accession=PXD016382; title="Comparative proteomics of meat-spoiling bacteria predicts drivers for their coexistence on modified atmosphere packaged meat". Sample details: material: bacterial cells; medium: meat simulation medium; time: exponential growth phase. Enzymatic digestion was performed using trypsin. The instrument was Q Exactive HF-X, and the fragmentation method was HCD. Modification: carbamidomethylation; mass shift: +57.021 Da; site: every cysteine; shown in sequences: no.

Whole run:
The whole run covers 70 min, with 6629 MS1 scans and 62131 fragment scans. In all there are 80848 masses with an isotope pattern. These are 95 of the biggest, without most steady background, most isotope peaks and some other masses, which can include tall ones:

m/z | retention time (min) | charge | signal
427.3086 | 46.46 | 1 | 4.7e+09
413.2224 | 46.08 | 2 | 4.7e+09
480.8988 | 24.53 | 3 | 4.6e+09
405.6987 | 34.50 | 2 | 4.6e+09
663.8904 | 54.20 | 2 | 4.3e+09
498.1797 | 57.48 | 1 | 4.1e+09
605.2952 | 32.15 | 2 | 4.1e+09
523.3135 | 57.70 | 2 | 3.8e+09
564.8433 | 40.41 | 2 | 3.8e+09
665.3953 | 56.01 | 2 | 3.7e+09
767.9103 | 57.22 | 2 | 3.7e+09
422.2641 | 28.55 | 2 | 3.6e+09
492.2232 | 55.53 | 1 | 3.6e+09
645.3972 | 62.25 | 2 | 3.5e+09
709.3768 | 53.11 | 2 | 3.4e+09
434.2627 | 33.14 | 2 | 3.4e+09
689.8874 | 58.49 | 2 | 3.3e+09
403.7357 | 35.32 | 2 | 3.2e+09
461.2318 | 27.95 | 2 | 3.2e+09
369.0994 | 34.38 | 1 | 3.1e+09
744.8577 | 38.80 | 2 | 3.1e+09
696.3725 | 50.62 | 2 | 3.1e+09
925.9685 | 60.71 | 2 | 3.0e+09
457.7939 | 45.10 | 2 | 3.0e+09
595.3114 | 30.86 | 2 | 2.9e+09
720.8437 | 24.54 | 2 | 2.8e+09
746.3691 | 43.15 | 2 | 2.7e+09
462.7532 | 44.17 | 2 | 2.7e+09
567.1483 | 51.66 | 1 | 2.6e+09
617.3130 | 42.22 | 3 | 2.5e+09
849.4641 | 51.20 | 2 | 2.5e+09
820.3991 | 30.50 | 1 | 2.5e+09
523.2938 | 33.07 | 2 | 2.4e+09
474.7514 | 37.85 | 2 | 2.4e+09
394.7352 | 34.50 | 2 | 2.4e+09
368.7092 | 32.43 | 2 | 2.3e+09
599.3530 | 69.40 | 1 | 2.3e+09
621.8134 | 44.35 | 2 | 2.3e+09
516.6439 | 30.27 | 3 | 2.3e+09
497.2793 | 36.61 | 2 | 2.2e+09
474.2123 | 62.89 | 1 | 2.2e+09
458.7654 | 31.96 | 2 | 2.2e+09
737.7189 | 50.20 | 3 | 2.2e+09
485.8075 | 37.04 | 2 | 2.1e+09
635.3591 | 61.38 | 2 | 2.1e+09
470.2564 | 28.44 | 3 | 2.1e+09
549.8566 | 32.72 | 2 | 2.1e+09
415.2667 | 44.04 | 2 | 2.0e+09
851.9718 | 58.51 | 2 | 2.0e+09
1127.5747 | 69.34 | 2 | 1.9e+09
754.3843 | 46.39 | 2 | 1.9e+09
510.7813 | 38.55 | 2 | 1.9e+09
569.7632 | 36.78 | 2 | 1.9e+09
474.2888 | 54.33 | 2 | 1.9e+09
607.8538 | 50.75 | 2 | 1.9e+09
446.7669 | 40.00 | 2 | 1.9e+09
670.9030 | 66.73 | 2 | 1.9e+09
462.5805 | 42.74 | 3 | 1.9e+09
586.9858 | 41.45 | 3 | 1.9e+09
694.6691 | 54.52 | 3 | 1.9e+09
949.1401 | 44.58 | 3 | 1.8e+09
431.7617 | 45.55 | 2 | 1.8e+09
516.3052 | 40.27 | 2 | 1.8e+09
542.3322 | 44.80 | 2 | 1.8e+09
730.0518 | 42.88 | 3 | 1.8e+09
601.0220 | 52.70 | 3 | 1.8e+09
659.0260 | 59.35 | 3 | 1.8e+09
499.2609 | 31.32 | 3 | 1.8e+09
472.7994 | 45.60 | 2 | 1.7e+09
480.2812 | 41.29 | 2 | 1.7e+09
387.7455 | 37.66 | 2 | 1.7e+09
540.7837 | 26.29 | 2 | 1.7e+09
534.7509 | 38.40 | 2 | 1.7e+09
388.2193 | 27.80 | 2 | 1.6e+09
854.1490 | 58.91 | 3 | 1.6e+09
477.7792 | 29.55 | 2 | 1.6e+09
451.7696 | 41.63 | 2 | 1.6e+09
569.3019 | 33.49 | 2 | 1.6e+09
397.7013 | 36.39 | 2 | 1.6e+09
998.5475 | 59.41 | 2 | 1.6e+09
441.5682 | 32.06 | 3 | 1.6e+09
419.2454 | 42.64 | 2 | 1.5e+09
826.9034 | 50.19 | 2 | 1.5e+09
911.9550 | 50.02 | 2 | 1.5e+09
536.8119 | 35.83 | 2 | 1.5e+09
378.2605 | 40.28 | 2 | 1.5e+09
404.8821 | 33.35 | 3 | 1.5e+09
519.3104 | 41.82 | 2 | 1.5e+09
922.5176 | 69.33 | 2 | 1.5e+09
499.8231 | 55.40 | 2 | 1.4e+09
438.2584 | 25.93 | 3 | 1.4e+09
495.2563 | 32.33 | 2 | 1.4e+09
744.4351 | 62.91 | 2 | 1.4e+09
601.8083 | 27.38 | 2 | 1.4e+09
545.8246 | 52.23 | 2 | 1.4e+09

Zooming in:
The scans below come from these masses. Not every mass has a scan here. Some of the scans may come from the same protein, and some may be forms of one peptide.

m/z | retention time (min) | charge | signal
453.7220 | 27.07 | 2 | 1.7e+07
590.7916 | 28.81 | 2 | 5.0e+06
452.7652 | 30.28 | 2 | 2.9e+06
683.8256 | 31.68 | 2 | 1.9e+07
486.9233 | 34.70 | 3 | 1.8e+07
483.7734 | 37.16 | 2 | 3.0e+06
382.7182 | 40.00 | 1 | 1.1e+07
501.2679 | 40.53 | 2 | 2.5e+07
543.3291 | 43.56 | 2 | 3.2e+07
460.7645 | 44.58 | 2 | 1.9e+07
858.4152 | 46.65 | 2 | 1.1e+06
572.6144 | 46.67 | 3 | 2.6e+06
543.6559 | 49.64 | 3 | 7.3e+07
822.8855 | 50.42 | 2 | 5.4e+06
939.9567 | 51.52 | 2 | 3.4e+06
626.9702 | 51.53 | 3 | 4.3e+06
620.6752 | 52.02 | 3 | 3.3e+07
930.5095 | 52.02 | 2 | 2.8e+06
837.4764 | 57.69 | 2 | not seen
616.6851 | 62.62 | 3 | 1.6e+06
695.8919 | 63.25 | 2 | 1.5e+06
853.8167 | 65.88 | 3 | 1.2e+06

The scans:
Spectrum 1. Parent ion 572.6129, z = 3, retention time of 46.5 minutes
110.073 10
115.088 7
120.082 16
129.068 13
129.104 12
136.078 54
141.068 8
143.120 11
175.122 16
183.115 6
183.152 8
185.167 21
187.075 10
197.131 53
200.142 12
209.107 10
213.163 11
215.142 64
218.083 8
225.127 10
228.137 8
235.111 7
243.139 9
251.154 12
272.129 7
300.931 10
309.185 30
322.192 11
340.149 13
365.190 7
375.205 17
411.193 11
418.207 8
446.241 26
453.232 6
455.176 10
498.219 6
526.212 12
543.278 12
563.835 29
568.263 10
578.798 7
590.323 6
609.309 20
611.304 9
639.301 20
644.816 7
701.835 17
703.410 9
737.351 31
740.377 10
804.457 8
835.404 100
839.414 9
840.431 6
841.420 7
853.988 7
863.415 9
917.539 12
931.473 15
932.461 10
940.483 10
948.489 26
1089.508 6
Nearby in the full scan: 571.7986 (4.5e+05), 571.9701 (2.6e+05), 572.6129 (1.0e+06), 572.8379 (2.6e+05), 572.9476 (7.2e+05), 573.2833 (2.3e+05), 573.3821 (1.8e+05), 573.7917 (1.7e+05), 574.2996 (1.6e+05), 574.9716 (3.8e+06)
Identified fragments:
175.122,y1+
375.205,y3+
446.241,y4+
609.309,y5+
835.404,y7+
418.207,y7++
948.489,y8+
543.278,y9++
578.798,y10++
701.835,y12++
737.351,y13++
243.139,b2+
931.473,y8-NH3+
225.127,b2-H2O+
411.193,b4-H2O+
863.415,b8-H2O+
1089.508,b10-H2O+
215.142,a2+
187.075,int AD
209.107,int AH
235.111,int YA
251.154,int HL
272.129,int AAE
322.192,int AHL
340.149,int MAH
453.232,int MAHL
455.176,int DMAH
110.073,immonium H
136.078,immonium Y
Call: EIADMAHLPEYAAER
Match confidence: almost certain
Alternative assignments: n/a

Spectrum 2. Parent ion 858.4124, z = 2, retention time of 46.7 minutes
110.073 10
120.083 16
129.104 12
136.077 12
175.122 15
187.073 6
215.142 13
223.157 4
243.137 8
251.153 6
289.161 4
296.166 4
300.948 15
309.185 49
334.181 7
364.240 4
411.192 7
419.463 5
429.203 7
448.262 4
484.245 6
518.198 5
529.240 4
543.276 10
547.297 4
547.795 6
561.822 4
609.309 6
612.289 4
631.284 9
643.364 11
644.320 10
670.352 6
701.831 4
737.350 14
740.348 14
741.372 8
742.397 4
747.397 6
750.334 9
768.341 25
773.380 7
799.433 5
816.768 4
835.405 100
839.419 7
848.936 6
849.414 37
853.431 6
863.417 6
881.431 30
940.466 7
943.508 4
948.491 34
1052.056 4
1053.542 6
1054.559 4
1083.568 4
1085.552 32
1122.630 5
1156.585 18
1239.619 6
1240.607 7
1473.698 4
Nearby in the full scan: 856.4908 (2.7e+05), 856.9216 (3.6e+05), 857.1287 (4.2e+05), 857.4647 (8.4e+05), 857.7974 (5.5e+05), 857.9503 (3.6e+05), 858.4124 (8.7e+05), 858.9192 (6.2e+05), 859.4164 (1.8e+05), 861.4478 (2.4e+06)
The same neutral mass as scan 1, in a different charge state and at about the same time. The peaks in common include scan 1's b2+, y1+, y5+, y7+, y8+, y9++, y12++ and y13++.
Identified fragments:
175.122,y1+
609.309,y5+
835.405,y7+
948.491,y8+
1085.552,y9+
543.276,y9++
1156.585,y10+
644.320,y11++
701.831,y12++
1473.698,y13+
737.350,y13++
243.137,b2+
429.203,b4+
631.284,b6+
768.341,b7+
881.431,b8+
296.166,b3-H2O+
411.192,b4-H2O+
750.334,b7-H2O+
863.417,b8-H2O+
215.142,a2+
740.348,a7+
853.431,a8+
849.414,precursor-H2O++
187.073,int AD
223.157,int HL-CO
251.153,int HL
110.073,immonium H
136.077,immonium Y
Call: EIADMAHLPEYAAER
Match confidence: highly likely
Alternative assignments: n/a

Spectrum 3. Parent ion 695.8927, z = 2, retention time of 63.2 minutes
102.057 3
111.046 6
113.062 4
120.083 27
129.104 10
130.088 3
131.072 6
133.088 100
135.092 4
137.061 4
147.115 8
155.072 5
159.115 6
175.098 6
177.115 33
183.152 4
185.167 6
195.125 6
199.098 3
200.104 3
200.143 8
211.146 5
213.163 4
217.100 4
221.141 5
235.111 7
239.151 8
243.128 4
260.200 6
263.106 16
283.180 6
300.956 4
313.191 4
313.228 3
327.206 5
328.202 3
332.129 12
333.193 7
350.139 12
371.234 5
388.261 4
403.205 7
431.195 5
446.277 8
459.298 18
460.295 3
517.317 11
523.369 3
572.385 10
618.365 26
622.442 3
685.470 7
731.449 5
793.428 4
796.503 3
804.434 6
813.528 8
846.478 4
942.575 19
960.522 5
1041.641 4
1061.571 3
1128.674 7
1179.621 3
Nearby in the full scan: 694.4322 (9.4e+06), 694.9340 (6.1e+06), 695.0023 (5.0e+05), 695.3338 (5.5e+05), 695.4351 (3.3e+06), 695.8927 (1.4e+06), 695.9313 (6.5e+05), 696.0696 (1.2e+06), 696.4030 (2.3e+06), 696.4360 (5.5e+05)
Identified fragments:
147.115,y1+
260.200,y2+
388.261,y3+
459.298,y4+
572.385,y5+
685.470,y6+
813.528,y7+
942.575,y8+
1041.641,y9+
1128.674,y10+
263.106,b2+
350.139,b3+
129.104,y1-H2O+
130.088,y1-NH3+
371.234,y3-NH3+
796.503,y7-NH3+
332.129,b3-H2O+
431.195,b4-H2O+
235.111,a2+
313.191,int IAQ
102.057,immonium E
120.083,immonium F
Call: FDSVEQLIAQLK
Match confidence: almost certain
Alternative assignments: n/a
Probably mixed in: AKLPIVQQFTNDITAITGR, 3+, precursor 696.07. Ions: b2+ 200.143, b3+ 313.228, y3+ 333.193, y4+ 446.277, y5+ 517.317, b5+ 523.369, y6+ 618.365, b6+ 622.442, y7+ 731.449, y8+ 846.478, y9+ 960.522, y10+ 1061.571

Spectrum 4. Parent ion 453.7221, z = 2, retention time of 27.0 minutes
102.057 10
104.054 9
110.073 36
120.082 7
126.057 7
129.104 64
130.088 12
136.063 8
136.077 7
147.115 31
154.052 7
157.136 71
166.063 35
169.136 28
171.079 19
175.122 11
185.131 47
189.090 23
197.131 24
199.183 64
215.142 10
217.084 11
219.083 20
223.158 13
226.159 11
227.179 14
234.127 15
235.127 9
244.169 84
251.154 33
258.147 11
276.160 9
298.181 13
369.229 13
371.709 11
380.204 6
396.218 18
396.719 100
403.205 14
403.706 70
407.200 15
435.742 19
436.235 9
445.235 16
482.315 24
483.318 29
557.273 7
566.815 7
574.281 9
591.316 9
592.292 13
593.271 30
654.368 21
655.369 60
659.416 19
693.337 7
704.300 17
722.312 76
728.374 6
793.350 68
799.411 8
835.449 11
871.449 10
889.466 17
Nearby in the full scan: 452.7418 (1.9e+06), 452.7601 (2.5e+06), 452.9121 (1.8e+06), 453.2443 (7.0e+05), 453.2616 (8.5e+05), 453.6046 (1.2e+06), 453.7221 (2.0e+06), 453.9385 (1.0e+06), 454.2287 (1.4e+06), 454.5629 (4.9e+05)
Identified fragments:
147.115,y1+
276.160,y2+
407.200,y3+
593.271,y5+
722.312,y6+
793.350,y7+
185.131,b2+
129.104,y1-H2O+
130.088,y1-NH3+
258.147,y2-H2O+
704.300,y6-H2O+
157.136,a2+
102.057,immonium E
104.054,immonium M
Call: LAEGEMEK
Match confidence: almost certain
Alternative assignments: n/a

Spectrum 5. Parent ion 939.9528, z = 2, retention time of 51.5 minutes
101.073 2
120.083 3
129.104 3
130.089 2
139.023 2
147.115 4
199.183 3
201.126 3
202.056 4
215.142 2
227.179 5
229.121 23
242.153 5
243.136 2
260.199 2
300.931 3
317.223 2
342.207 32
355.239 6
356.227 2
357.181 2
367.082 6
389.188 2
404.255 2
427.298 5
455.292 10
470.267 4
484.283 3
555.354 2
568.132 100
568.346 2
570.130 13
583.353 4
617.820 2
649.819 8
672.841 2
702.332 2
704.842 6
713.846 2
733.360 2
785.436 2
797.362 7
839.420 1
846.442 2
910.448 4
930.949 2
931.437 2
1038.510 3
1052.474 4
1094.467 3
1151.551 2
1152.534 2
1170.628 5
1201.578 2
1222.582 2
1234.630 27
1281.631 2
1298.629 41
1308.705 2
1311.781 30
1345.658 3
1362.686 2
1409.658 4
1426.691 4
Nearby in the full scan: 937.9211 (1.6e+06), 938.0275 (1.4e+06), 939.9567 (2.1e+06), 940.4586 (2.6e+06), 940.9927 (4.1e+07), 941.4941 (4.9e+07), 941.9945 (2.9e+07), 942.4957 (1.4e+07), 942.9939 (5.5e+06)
Identified fragments:
147.115,y1+
260.199,y2+
317.223,y3+
404.255,y4+
785.436,y7+
702.332,b6+
1094.467,b9+
129.104,y1-H2O+
130.089,y1-NH3+
930.949,precursor-H2O++
931.437,precursor-NH3++
120.083,immonium F
Call: GMIREDNYDFSFSGLK
Match confidence: highly likely
Alternative assignments: n/a

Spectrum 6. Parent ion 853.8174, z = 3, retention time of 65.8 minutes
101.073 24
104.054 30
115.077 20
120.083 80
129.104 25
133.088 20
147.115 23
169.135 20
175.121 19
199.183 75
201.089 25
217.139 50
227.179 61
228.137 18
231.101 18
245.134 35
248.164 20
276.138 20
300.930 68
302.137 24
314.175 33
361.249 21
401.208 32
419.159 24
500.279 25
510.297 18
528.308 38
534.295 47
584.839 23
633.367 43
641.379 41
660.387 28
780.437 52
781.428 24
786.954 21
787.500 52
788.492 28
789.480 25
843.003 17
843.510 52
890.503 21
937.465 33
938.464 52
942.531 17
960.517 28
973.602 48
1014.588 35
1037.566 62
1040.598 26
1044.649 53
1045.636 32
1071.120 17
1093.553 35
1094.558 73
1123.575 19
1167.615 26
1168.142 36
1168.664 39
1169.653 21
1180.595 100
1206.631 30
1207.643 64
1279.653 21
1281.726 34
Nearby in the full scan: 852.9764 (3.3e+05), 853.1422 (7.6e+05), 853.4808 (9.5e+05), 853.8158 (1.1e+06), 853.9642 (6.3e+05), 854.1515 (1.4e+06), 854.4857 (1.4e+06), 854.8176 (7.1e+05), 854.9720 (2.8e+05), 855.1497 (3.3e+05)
Identified fragments:
147.115,y1+
248.164,y2+
361.249,y3+
787.500,y7+
973.602,y9+
1044.649,y10+
660.387,y12++
201.089,b2+
314.175,b3+
129.104,y1-H2O+
101.073,immonium Q
120.083,immonium F
Call: AELLNKNDLAASFQASVVDVLLTK
Match confidence: highly likely
Alternative assignments: n/a
Probably mixed in: LLTEALGDKVQLVGDDLFVTNTAK, 3+, precursor 854.15. Ions: b2+ 227.179, b5+ 528.308, y5+ 534.295, y6+ 633.367, y7+ 780.437, y10+ 1123.575, b11+ 1168.664, y11+ 1180.595

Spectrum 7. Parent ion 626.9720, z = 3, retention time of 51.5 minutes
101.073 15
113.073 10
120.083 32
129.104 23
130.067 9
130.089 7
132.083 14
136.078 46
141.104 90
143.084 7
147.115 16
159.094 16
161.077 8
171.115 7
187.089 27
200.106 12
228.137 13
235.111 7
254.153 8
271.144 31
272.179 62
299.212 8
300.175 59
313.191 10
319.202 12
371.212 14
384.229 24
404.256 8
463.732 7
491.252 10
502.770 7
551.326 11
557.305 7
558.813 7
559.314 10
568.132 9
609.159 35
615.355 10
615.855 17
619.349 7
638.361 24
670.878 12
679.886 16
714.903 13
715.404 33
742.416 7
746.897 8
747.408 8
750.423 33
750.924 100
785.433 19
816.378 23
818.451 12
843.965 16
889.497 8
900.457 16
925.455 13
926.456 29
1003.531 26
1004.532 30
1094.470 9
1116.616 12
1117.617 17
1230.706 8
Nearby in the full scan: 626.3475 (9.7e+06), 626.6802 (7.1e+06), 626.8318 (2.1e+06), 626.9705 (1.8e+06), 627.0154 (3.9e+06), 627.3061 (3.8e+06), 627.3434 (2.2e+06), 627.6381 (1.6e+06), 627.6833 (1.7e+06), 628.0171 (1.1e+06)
The same neutral mass as scan 5, in a different charge state and at about the same time. The peaks in common include scan 5's b9+, y1+, y4+ and y7+.
Identified fragments:
147.115,y1+
404.256,y4+
551.326,y5+
638.361,y6+
785.433,y7+
900.457,y8+
816.378,b7+
1094.470,b9+
129.104,y1-H2O+
130.089,y1-NH3+
299.212,y3-H2O+
161.077,a2+
120.083,immonium F
136.078,immonium Y
Call: GMIREDNYDFSFSGLK
Match confidence: highly likely
Alternative assignments: n/a

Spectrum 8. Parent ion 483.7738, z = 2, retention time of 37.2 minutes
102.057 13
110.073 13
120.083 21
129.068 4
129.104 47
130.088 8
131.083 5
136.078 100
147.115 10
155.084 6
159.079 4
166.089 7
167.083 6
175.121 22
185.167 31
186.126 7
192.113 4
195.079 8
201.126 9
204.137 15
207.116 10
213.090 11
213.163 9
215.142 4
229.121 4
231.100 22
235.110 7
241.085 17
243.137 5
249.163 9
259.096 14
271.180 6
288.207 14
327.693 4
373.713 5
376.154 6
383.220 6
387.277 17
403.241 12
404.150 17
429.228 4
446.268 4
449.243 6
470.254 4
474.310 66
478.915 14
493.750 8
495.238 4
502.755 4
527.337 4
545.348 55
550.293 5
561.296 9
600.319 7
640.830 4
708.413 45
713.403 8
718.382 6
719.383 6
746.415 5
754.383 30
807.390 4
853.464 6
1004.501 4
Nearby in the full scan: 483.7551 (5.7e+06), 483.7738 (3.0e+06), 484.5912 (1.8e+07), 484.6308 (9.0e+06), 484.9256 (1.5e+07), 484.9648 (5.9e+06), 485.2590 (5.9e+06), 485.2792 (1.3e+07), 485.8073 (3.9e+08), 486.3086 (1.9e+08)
Identified fragments:
147.115,y1+
449.243,y4+
550.293,y5+
754.383,y7+
213.163,b2+
129.104,y1-H2O+
130.088,y1-NH3+
185.167,a2+
120.083,immonium F
Call: IVGFTTNSK
Match confidence: highly likely
Alternative assignments: n/a
Probably mixed in: EEYASVIR, 2+, precursor 483.75. Ions: y1+ 175.121, b2+ 259.096, y2+ 288.207, y3+ 387.277, y4+ 474.310, y5+ 545.348, y6+ 708.413

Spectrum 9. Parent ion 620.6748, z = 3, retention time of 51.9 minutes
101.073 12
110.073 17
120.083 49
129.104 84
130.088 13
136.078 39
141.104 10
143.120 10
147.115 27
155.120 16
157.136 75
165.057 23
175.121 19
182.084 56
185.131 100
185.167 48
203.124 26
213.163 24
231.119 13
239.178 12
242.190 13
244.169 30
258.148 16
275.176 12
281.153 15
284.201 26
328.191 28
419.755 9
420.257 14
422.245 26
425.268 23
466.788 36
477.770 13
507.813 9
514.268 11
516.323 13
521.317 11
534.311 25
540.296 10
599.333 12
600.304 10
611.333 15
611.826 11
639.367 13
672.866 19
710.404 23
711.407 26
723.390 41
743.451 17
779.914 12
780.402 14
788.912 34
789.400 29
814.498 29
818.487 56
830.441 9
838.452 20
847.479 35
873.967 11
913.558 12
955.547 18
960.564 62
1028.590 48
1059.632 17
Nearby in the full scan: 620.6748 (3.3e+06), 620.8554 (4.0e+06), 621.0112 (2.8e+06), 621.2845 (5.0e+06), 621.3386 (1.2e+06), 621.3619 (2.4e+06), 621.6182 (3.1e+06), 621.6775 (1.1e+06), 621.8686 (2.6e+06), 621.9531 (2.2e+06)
Identified fragments:
147.115,y1+
275.176,y2+
422.245,y3+
521.317,y4+
818.487,y7+
955.547,y8+
599.333,y10++
672.866,y11++
723.390,y12++
788.912,y13++
838.452,y14++
873.967,y15++
185.131,b2+
284.201,b3+
129.104,y1-H2O+
130.088,y1-NH3+
258.148,y2-NH3+
779.914,y13-H2O++
780.402,y13-NH3++
157.136,a2+
101.073,immonium Q
110.073,immonium H
120.083,immonium F
Call: LAVMTFNQHPSIVFQK
Match confidence: almost certain
Alternative assignments: n/a
Probably mixed in: LVDVAQDVIIR, 2+, precursor 620.88. Ions: y1+ 175.121, b2+ 213.163, b3+ 328.191, y6+ 743.451, y8+ 913.558, y9+ 1028.590

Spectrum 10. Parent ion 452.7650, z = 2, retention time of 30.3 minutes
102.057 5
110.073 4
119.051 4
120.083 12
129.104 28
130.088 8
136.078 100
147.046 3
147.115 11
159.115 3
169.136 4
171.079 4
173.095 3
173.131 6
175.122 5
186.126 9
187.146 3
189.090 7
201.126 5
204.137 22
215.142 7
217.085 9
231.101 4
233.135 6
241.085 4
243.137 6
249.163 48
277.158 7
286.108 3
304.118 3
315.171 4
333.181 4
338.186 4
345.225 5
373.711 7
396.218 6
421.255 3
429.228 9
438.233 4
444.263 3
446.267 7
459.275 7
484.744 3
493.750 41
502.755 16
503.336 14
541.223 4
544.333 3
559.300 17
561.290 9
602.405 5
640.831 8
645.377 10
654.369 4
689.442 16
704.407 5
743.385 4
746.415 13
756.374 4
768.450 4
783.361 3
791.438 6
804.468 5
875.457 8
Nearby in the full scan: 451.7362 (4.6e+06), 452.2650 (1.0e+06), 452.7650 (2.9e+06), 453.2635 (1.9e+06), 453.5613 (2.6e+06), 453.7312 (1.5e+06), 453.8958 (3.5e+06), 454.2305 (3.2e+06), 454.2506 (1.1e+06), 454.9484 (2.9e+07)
Identified fragments:
147.115,y1+
704.407,y7+
791.438,y8+
396.218,y8++
201.126,b2+
129.104,y1-H2O+
130.088,y1-NH3+
173.131,a2+
Call: LSTNGATLK
Match confidence: about even
Alternative assignments: n/a

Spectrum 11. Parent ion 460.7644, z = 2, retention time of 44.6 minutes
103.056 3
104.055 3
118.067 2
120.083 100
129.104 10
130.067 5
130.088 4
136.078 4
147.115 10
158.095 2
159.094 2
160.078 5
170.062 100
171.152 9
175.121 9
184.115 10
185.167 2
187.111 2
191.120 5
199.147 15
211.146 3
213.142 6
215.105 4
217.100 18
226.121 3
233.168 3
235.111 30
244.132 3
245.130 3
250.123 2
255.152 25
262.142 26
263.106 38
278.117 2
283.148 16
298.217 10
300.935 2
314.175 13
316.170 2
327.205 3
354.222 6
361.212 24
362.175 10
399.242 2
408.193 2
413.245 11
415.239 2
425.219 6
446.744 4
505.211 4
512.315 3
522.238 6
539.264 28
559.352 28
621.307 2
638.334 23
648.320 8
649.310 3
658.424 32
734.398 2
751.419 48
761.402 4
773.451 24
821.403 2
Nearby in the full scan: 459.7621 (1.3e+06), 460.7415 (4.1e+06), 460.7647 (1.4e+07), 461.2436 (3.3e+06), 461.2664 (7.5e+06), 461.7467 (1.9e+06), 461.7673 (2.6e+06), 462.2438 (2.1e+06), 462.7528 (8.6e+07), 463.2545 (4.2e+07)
Identified fragments:
147.115,y1+
262.142,y2+
361.212,y3+
559.352,y5+
658.424,y6+
773.451,y7+
263.106,b2+
362.175,b3+
129.104,y1-H2O+
130.088,y1-NH3+
244.132,y2-H2O+
235.111,a2+
171.152,int VV-CO
187.111,int DV-CO
199.147,int VV
215.105,int DV
298.217,int VVV
314.175,int DVV
413.245,int DVVV
120.083,immonium F
Call: FDVVVVDK
Match confidence: almost certain
Alternative assignments: n/a

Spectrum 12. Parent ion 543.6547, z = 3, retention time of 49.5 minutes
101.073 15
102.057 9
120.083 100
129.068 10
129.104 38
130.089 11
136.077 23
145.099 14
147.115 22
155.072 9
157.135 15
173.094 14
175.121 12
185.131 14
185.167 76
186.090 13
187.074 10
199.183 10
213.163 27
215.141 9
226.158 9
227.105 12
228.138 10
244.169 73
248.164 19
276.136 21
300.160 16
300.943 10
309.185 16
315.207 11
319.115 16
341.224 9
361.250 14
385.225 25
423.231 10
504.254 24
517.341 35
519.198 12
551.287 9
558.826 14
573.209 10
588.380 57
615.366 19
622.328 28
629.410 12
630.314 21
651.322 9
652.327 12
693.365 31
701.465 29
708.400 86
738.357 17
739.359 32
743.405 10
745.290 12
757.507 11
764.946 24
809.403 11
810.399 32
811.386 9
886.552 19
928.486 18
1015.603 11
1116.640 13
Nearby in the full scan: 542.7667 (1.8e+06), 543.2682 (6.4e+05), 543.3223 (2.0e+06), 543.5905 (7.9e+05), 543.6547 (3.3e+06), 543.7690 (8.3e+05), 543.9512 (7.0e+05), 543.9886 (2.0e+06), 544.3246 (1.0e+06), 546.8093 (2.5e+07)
Identified fragments:
147.115,y1+
248.164,y2+
361.250,y3+
517.341,y5+
588.380,y6+
701.465,y7+
886.552,y9+
630.314,b6+
743.405,b7+
928.486,b9+
129.104,y1-H2O+
130.089,y1-NH3+
101.073,immonium Q
102.057,immonium E
Call: AKETAELGQLAGVITK
Match confidence: almost certain
Alternative assignments: n/a
Probably mixed in: AGFASFPEMK, 2+, precursor 542.77. Ions: b2+ 129.068, b3+ 276.136, y4+ 504.254, y5+ 651.322, y6+ 738.357, y7+ 809.403

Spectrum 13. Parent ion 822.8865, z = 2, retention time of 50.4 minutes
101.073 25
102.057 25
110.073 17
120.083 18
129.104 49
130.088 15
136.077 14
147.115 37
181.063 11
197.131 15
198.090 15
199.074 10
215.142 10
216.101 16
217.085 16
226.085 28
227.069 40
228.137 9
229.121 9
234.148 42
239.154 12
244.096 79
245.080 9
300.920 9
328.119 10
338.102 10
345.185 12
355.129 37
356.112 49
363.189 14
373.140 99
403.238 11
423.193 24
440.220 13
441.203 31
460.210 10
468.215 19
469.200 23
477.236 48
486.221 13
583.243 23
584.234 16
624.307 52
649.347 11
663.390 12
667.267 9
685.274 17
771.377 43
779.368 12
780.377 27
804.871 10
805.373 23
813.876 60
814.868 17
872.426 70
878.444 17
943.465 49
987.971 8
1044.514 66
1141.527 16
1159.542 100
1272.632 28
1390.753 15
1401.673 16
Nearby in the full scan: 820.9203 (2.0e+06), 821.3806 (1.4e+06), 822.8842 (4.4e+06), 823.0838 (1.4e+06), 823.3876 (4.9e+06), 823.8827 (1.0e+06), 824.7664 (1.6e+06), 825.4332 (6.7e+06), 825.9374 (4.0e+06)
Identified fragments:
147.115,y1+
234.148,y2+
363.189,y3+
477.236,y4+
624.307,y5+
771.377,y6+
872.426,y7+
943.465,y8+
1044.514,y9+
1159.542,y10+
1272.632,y11+
1401.673,y12+
244.096,b2+
373.140,b3+
486.221,b4+
129.104,y1-H2O+
130.088,y1-NH3+
345.185,y3-H2O+
460.210,y4-NH3+
1141.527,y10-H2O+
226.085,b2-H2O+
227.069,b2-NH3+
355.129,b3-H2O+
356.112,b3-NH3+
468.215,b4-H2O+
469.200,b4-NH3+
583.243,b5-H2O+
584.234,b5-NH3+
685.274,b6-NH3+
101.073,a1+
216.101,a2+
813.876,precursor-H2O++
199.074,int DT-H2O
217.085,int DT
229.121,int ID
245.080,int DE
102.057,immonium E
120.083,immonium F
Call: QDEIDTATFFNESK
Match confidence: almost certain
Alternative assignments: n/a

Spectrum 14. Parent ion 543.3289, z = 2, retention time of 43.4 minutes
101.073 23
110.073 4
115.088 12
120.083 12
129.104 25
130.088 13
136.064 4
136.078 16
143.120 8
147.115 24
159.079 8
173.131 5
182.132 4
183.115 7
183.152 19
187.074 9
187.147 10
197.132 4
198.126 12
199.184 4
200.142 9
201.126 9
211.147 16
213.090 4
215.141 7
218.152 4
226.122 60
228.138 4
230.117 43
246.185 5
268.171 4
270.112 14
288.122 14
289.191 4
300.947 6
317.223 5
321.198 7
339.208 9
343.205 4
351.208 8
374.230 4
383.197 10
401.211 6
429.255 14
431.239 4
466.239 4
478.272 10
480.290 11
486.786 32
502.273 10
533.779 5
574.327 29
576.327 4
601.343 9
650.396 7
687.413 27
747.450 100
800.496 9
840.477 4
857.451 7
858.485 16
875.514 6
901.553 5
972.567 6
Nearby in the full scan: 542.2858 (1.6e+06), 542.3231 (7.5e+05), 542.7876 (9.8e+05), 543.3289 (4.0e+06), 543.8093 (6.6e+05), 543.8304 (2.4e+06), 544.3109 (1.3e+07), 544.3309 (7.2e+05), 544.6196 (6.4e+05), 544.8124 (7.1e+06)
Identified fragments:
147.115,y1+
246.185,y2+
317.223,y3+
480.290,y4+
650.396,y6+
747.450,y7+
374.230,y7++
875.514,y8+
972.567,y9+
486.786,y9++
211.147,b2+
339.208,b3+
840.477,b8+
129.104,y1-H2O+
130.088,y1-NH3+
858.485,y8-NH3+
478.272,y9-NH3++
321.198,b3-H2O+
183.152,a2+
268.171,int PGI
431.239,int PGIY
502.273,int PGIYA
601.343,int PGIYAV
101.073,immonium Q
136.078,immonium Y
Call: LPQPGIYAVK
Match confidence: almost certain
Alternative assignments: n/a
Probably mixed in: DATLIGVEAAK, 2+, precursor 544.31. Ions: b2+ 187.074, y2+ 218.152, b3+ 288.122, y3+ 289.191, b4+ 401.211, y6+ 574.327, y7+ 687.413, y8+ 800.496, y9+ 901.553

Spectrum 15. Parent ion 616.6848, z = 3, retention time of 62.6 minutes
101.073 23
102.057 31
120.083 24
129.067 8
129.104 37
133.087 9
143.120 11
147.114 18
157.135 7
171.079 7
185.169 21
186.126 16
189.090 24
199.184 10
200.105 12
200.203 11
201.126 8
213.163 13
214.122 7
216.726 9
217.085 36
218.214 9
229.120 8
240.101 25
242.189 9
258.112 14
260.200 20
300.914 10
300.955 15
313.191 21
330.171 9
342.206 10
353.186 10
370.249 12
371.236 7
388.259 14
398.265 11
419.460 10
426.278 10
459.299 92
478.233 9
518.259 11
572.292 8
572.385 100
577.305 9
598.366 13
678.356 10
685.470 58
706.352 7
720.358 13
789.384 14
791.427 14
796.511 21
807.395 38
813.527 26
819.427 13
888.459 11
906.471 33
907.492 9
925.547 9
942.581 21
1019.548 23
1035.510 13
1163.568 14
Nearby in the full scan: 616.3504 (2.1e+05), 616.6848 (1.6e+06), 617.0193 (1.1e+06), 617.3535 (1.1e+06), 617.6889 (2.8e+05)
Compared with scan 3, this peptide measures about 457.26 Da heavier. Recurring here: scan 3's y1+, y2+, y3+, y4+, y5+, y6+, y7+ and y8+. Moved by the same mass: that scan's b2+ to 720.358 (b6+ here), b3+ to 807.395 (b7+ here).
Identified fragments:
147.114,y1+
260.200,y2+
388.259,y3+
459.299,y4+
572.385,y5+
685.470,y6+
813.527,y7+
942.581,y8+
217.085,b2+
330.171,b3+
720.358,b6+
807.395,b7+
906.471,b8+
1035.510,b9+
518.259,b9++
1163.568,b10+
129.104,y1-H2O+
242.189,y2-H2O+
370.249,y3-H2O+
371.236,y3-NH3+
796.511,y7-NH3+
925.547,y8-NH3+
789.384,b7-H2O+
888.459,b8-H2O+
189.090,a2+
200.105,int AQ
201.126,int VE-CO
229.120,int VE
240.101,int EQ-H2O
258.112,int EQ
313.191,int IAQ
426.278,int QLIA
478.233,int KFDS
101.073,immonium Q
102.057,immonium E
120.083,immonium F
Call: SELKFDSVEQLIAQLK
Match confidence: almost certain
Alternative assignments: n/a

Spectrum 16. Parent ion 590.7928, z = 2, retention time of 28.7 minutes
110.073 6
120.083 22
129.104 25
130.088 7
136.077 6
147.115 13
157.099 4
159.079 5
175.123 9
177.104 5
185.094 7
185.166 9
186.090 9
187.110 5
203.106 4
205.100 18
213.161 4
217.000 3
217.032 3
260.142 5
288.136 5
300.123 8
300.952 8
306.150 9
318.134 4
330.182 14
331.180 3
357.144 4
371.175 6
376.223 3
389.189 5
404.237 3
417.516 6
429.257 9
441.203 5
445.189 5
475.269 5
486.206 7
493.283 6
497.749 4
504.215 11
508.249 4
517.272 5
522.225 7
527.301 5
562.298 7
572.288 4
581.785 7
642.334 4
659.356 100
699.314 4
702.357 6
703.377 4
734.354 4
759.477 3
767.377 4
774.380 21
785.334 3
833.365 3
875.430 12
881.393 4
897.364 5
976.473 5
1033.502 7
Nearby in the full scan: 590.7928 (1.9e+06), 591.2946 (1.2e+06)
Identified fragments:
175.123,y1+
404.237,y3+
475.269,y4+
562.298,y5+
659.356,y6+
330.182,y6++
774.380,y7+
875.430,y8+
976.473,y9+
1033.502,y10+
205.100,b2+
306.150,b3+
522.225,b5+
642.334,y6-NH3+
508.249,y10-H2O++
288.136,b3-H2O+
389.189,b4-H2O+
504.215,b5-H2O+
177.104,a2+
581.785,precursor-H2O++
157.099,int PS-CO
159.079,int GT
185.094,int PS
203.106,int TT
300.123,int DPS
318.134,int TTD
120.083,immonium F
Call: FGTTDPSATQR
Match confidence: almost certain
Alternative assignments: n/a

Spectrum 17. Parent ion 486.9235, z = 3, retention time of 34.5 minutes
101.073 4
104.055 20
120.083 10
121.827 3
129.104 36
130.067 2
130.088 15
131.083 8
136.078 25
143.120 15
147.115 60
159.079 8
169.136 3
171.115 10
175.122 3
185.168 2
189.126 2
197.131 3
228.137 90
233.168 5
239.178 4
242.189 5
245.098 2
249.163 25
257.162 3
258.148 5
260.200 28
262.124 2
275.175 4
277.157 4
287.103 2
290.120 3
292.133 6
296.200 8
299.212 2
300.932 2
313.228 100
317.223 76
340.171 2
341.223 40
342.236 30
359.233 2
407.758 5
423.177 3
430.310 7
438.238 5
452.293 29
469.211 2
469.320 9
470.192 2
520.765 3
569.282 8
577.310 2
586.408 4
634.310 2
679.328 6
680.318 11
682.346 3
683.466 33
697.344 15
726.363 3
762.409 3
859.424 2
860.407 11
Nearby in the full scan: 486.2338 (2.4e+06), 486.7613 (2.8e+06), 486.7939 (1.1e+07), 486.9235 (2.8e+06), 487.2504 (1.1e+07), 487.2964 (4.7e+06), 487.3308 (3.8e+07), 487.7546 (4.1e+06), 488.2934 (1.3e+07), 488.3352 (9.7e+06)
Identified fragments:
147.115,y1+
275.175,y2+
726.363,y6+
520.765,y9++
577.310,y10++
159.079,b2+
129.104,y1-H2O+
130.088,y1-NH3+
257.162,y2-H2O+
258.148,y2-NH3+
131.083,a2+
101.073,immonium Q
120.083,immonium F
Call: SAFINTVHNAEQK
Match confidence: highly likely
Alternative assignments: n/a

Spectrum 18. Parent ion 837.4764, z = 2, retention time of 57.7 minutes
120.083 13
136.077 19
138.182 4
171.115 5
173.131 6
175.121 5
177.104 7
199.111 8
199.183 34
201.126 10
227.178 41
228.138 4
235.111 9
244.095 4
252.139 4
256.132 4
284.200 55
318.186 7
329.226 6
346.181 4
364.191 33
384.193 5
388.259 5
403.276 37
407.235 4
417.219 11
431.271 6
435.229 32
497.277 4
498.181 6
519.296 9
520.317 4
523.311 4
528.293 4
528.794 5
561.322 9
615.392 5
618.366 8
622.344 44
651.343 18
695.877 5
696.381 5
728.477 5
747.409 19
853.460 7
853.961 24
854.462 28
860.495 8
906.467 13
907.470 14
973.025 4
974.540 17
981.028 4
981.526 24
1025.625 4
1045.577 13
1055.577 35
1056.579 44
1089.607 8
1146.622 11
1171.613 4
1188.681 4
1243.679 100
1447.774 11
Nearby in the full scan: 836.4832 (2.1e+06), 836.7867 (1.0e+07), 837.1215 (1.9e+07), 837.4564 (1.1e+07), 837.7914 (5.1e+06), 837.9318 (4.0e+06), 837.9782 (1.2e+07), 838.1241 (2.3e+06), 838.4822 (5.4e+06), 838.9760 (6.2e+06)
Identified fragments:
175.121,y1+
519.296,y5+
618.366,y6+
747.409,y7+
860.495,y8+
974.540,y9+
1045.577,y10+
1146.622,y11+
1243.679,y12+
622.344,y12++
695.877,y13++
1447.774,y14+
227.178,b2+
284.200,b3+
431.271,b4+
1056.579,b10+
199.183,a2+
403.276,a4+
171.115,int LG
199.111,int PT
228.138,int NI
318.186,int LGF
346.181,int FPT
384.193,int PTAN
417.219,int FPTA
497.277,int PTANI
120.083,immonium F
696.381,y13++ isotope
Call: LLGFPTANIEVTSGVR
Match confidence: almost certain
Alternative assignments: n/a
Probably mixed in: SLYAIPGTPPDLLDPPKGDAFAPR, 3+, precursor 836.79. Ions: b2+ 201.126, b3+ 364.191, b4+ 435.229, y5+ 561.322, y10+ 1055.577

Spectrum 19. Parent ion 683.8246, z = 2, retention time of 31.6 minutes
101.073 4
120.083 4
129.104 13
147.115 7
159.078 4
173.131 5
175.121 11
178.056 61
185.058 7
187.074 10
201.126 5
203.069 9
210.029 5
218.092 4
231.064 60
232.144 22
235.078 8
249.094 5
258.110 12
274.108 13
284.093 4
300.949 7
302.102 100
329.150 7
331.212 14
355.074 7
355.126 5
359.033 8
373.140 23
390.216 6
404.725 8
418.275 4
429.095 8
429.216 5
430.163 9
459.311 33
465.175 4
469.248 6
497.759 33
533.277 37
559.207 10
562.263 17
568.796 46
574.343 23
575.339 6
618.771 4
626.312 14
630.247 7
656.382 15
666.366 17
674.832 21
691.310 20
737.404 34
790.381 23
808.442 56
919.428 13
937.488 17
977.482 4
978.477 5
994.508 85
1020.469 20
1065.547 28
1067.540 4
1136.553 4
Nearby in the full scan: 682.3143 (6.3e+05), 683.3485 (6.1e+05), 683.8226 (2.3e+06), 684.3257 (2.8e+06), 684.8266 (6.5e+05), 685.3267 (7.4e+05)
Identified fragments:
175.121,y1+
232.144,y2+
331.212,y3+
459.311,y4+
574.343,y5+
737.404,y6+
808.442,y7+
404.725,y7++
937.488,y8+
469.248,y8++
994.508,y9+
497.759,y9++
1065.547,y10+
533.277,y10++
568.796,y11++
626.312,y12++
231.064,b2+
302.102,b3+
373.140,b4+
430.163,b5+
559.207,b6+
630.247,b7+
977.482,y9-NH3+
284.093,b3-H2O+
355.126,b4-H2O+
203.069,a2+
274.108,a3+
159.078,int DA-CO
187.074,int DA
258.110,int DAA
329.150,int AAGE
978.477,y9-NH3+ isotope
Call: DDAAGEAYDKVGR
Match confidence: almost certain
Alternative assignments: n/a

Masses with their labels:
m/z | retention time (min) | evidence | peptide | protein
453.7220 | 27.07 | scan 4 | LAEGEMEK | ribF
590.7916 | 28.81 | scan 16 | FGTTDPSATQR | Putative hemin transport system permease protein HrtB (A0AAW9K1C8)
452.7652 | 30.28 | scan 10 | LSTNGATLK (only a guess) | Putative hemin transport system permease protein HrtB (A0AAW9K1C8), if the peptide is right
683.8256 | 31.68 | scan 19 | DDAAGEAYDKVGR | tsaD
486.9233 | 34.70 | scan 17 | SAFINTVHNAEQK | tsaD
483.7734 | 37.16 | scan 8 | IVGFTTNSK | Putative hemin transport system permease protein HrtB (A0AAW9K1C8)
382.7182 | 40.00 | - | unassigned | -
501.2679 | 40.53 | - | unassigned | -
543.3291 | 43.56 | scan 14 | LPQPGIYAVK | ribF
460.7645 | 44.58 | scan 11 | FDVVVVDK | ribF
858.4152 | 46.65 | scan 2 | EIADMAHLPEYAAER | ribF
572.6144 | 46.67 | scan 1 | EIADMAHLPEYAAER | ribF
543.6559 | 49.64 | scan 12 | AKETAELGQLAGVITK | Putative hemin transport system permease protein HrtB (A0AAW9K1C8)
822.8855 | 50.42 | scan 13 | QDEIDTATFFNESK | ribF
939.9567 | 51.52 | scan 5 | GMIREDNYDFSFSGLK | tsaD
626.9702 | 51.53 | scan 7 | GMIREDNYDFSFSGLK | tsaD
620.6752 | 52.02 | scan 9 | LAVMTFNQHPSIVFQK | ribF
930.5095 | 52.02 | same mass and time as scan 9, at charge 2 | LAVMTFNQHPSIVFQK | ribF
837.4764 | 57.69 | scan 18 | LLGFPTANIEVTSGVR | ribF
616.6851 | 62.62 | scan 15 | SELKFDSVEQLIAQLK | ribF
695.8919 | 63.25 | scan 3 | FDSVEQLIAQLK | ribF
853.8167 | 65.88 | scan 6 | AELLNKNDLAASFQASVVDVLLTK | tsaD

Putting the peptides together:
- Scans 1, 2, 3, 4, 9, 11, 13, 14, 15 and 18: 9 peptides of Riboflavin biosynthesis protein (ribF, A0AAW9JS48). These scans cover residues 52-67, 136-158, 175-182, 206-231 and 285-314 of its 314 residues.
- Scans 5, 6, 7, 17 and 19: 4 peptides of tRNA N6-adenosine threonylcarbamoyltransferase (tsaD, A0AAW9JZ92). These scans cover residues 161-173 and 201-253 of its 339 residues.
- Scans 8, 12 and 16: 3 peptides of Putative hemin transport system permease protein HrtB (RAK27_12805, A0AAW9K1C8). These scans cover residues 80-95, 159-167 and 186-196 of its 358 residues. Scan 10 may belong here too.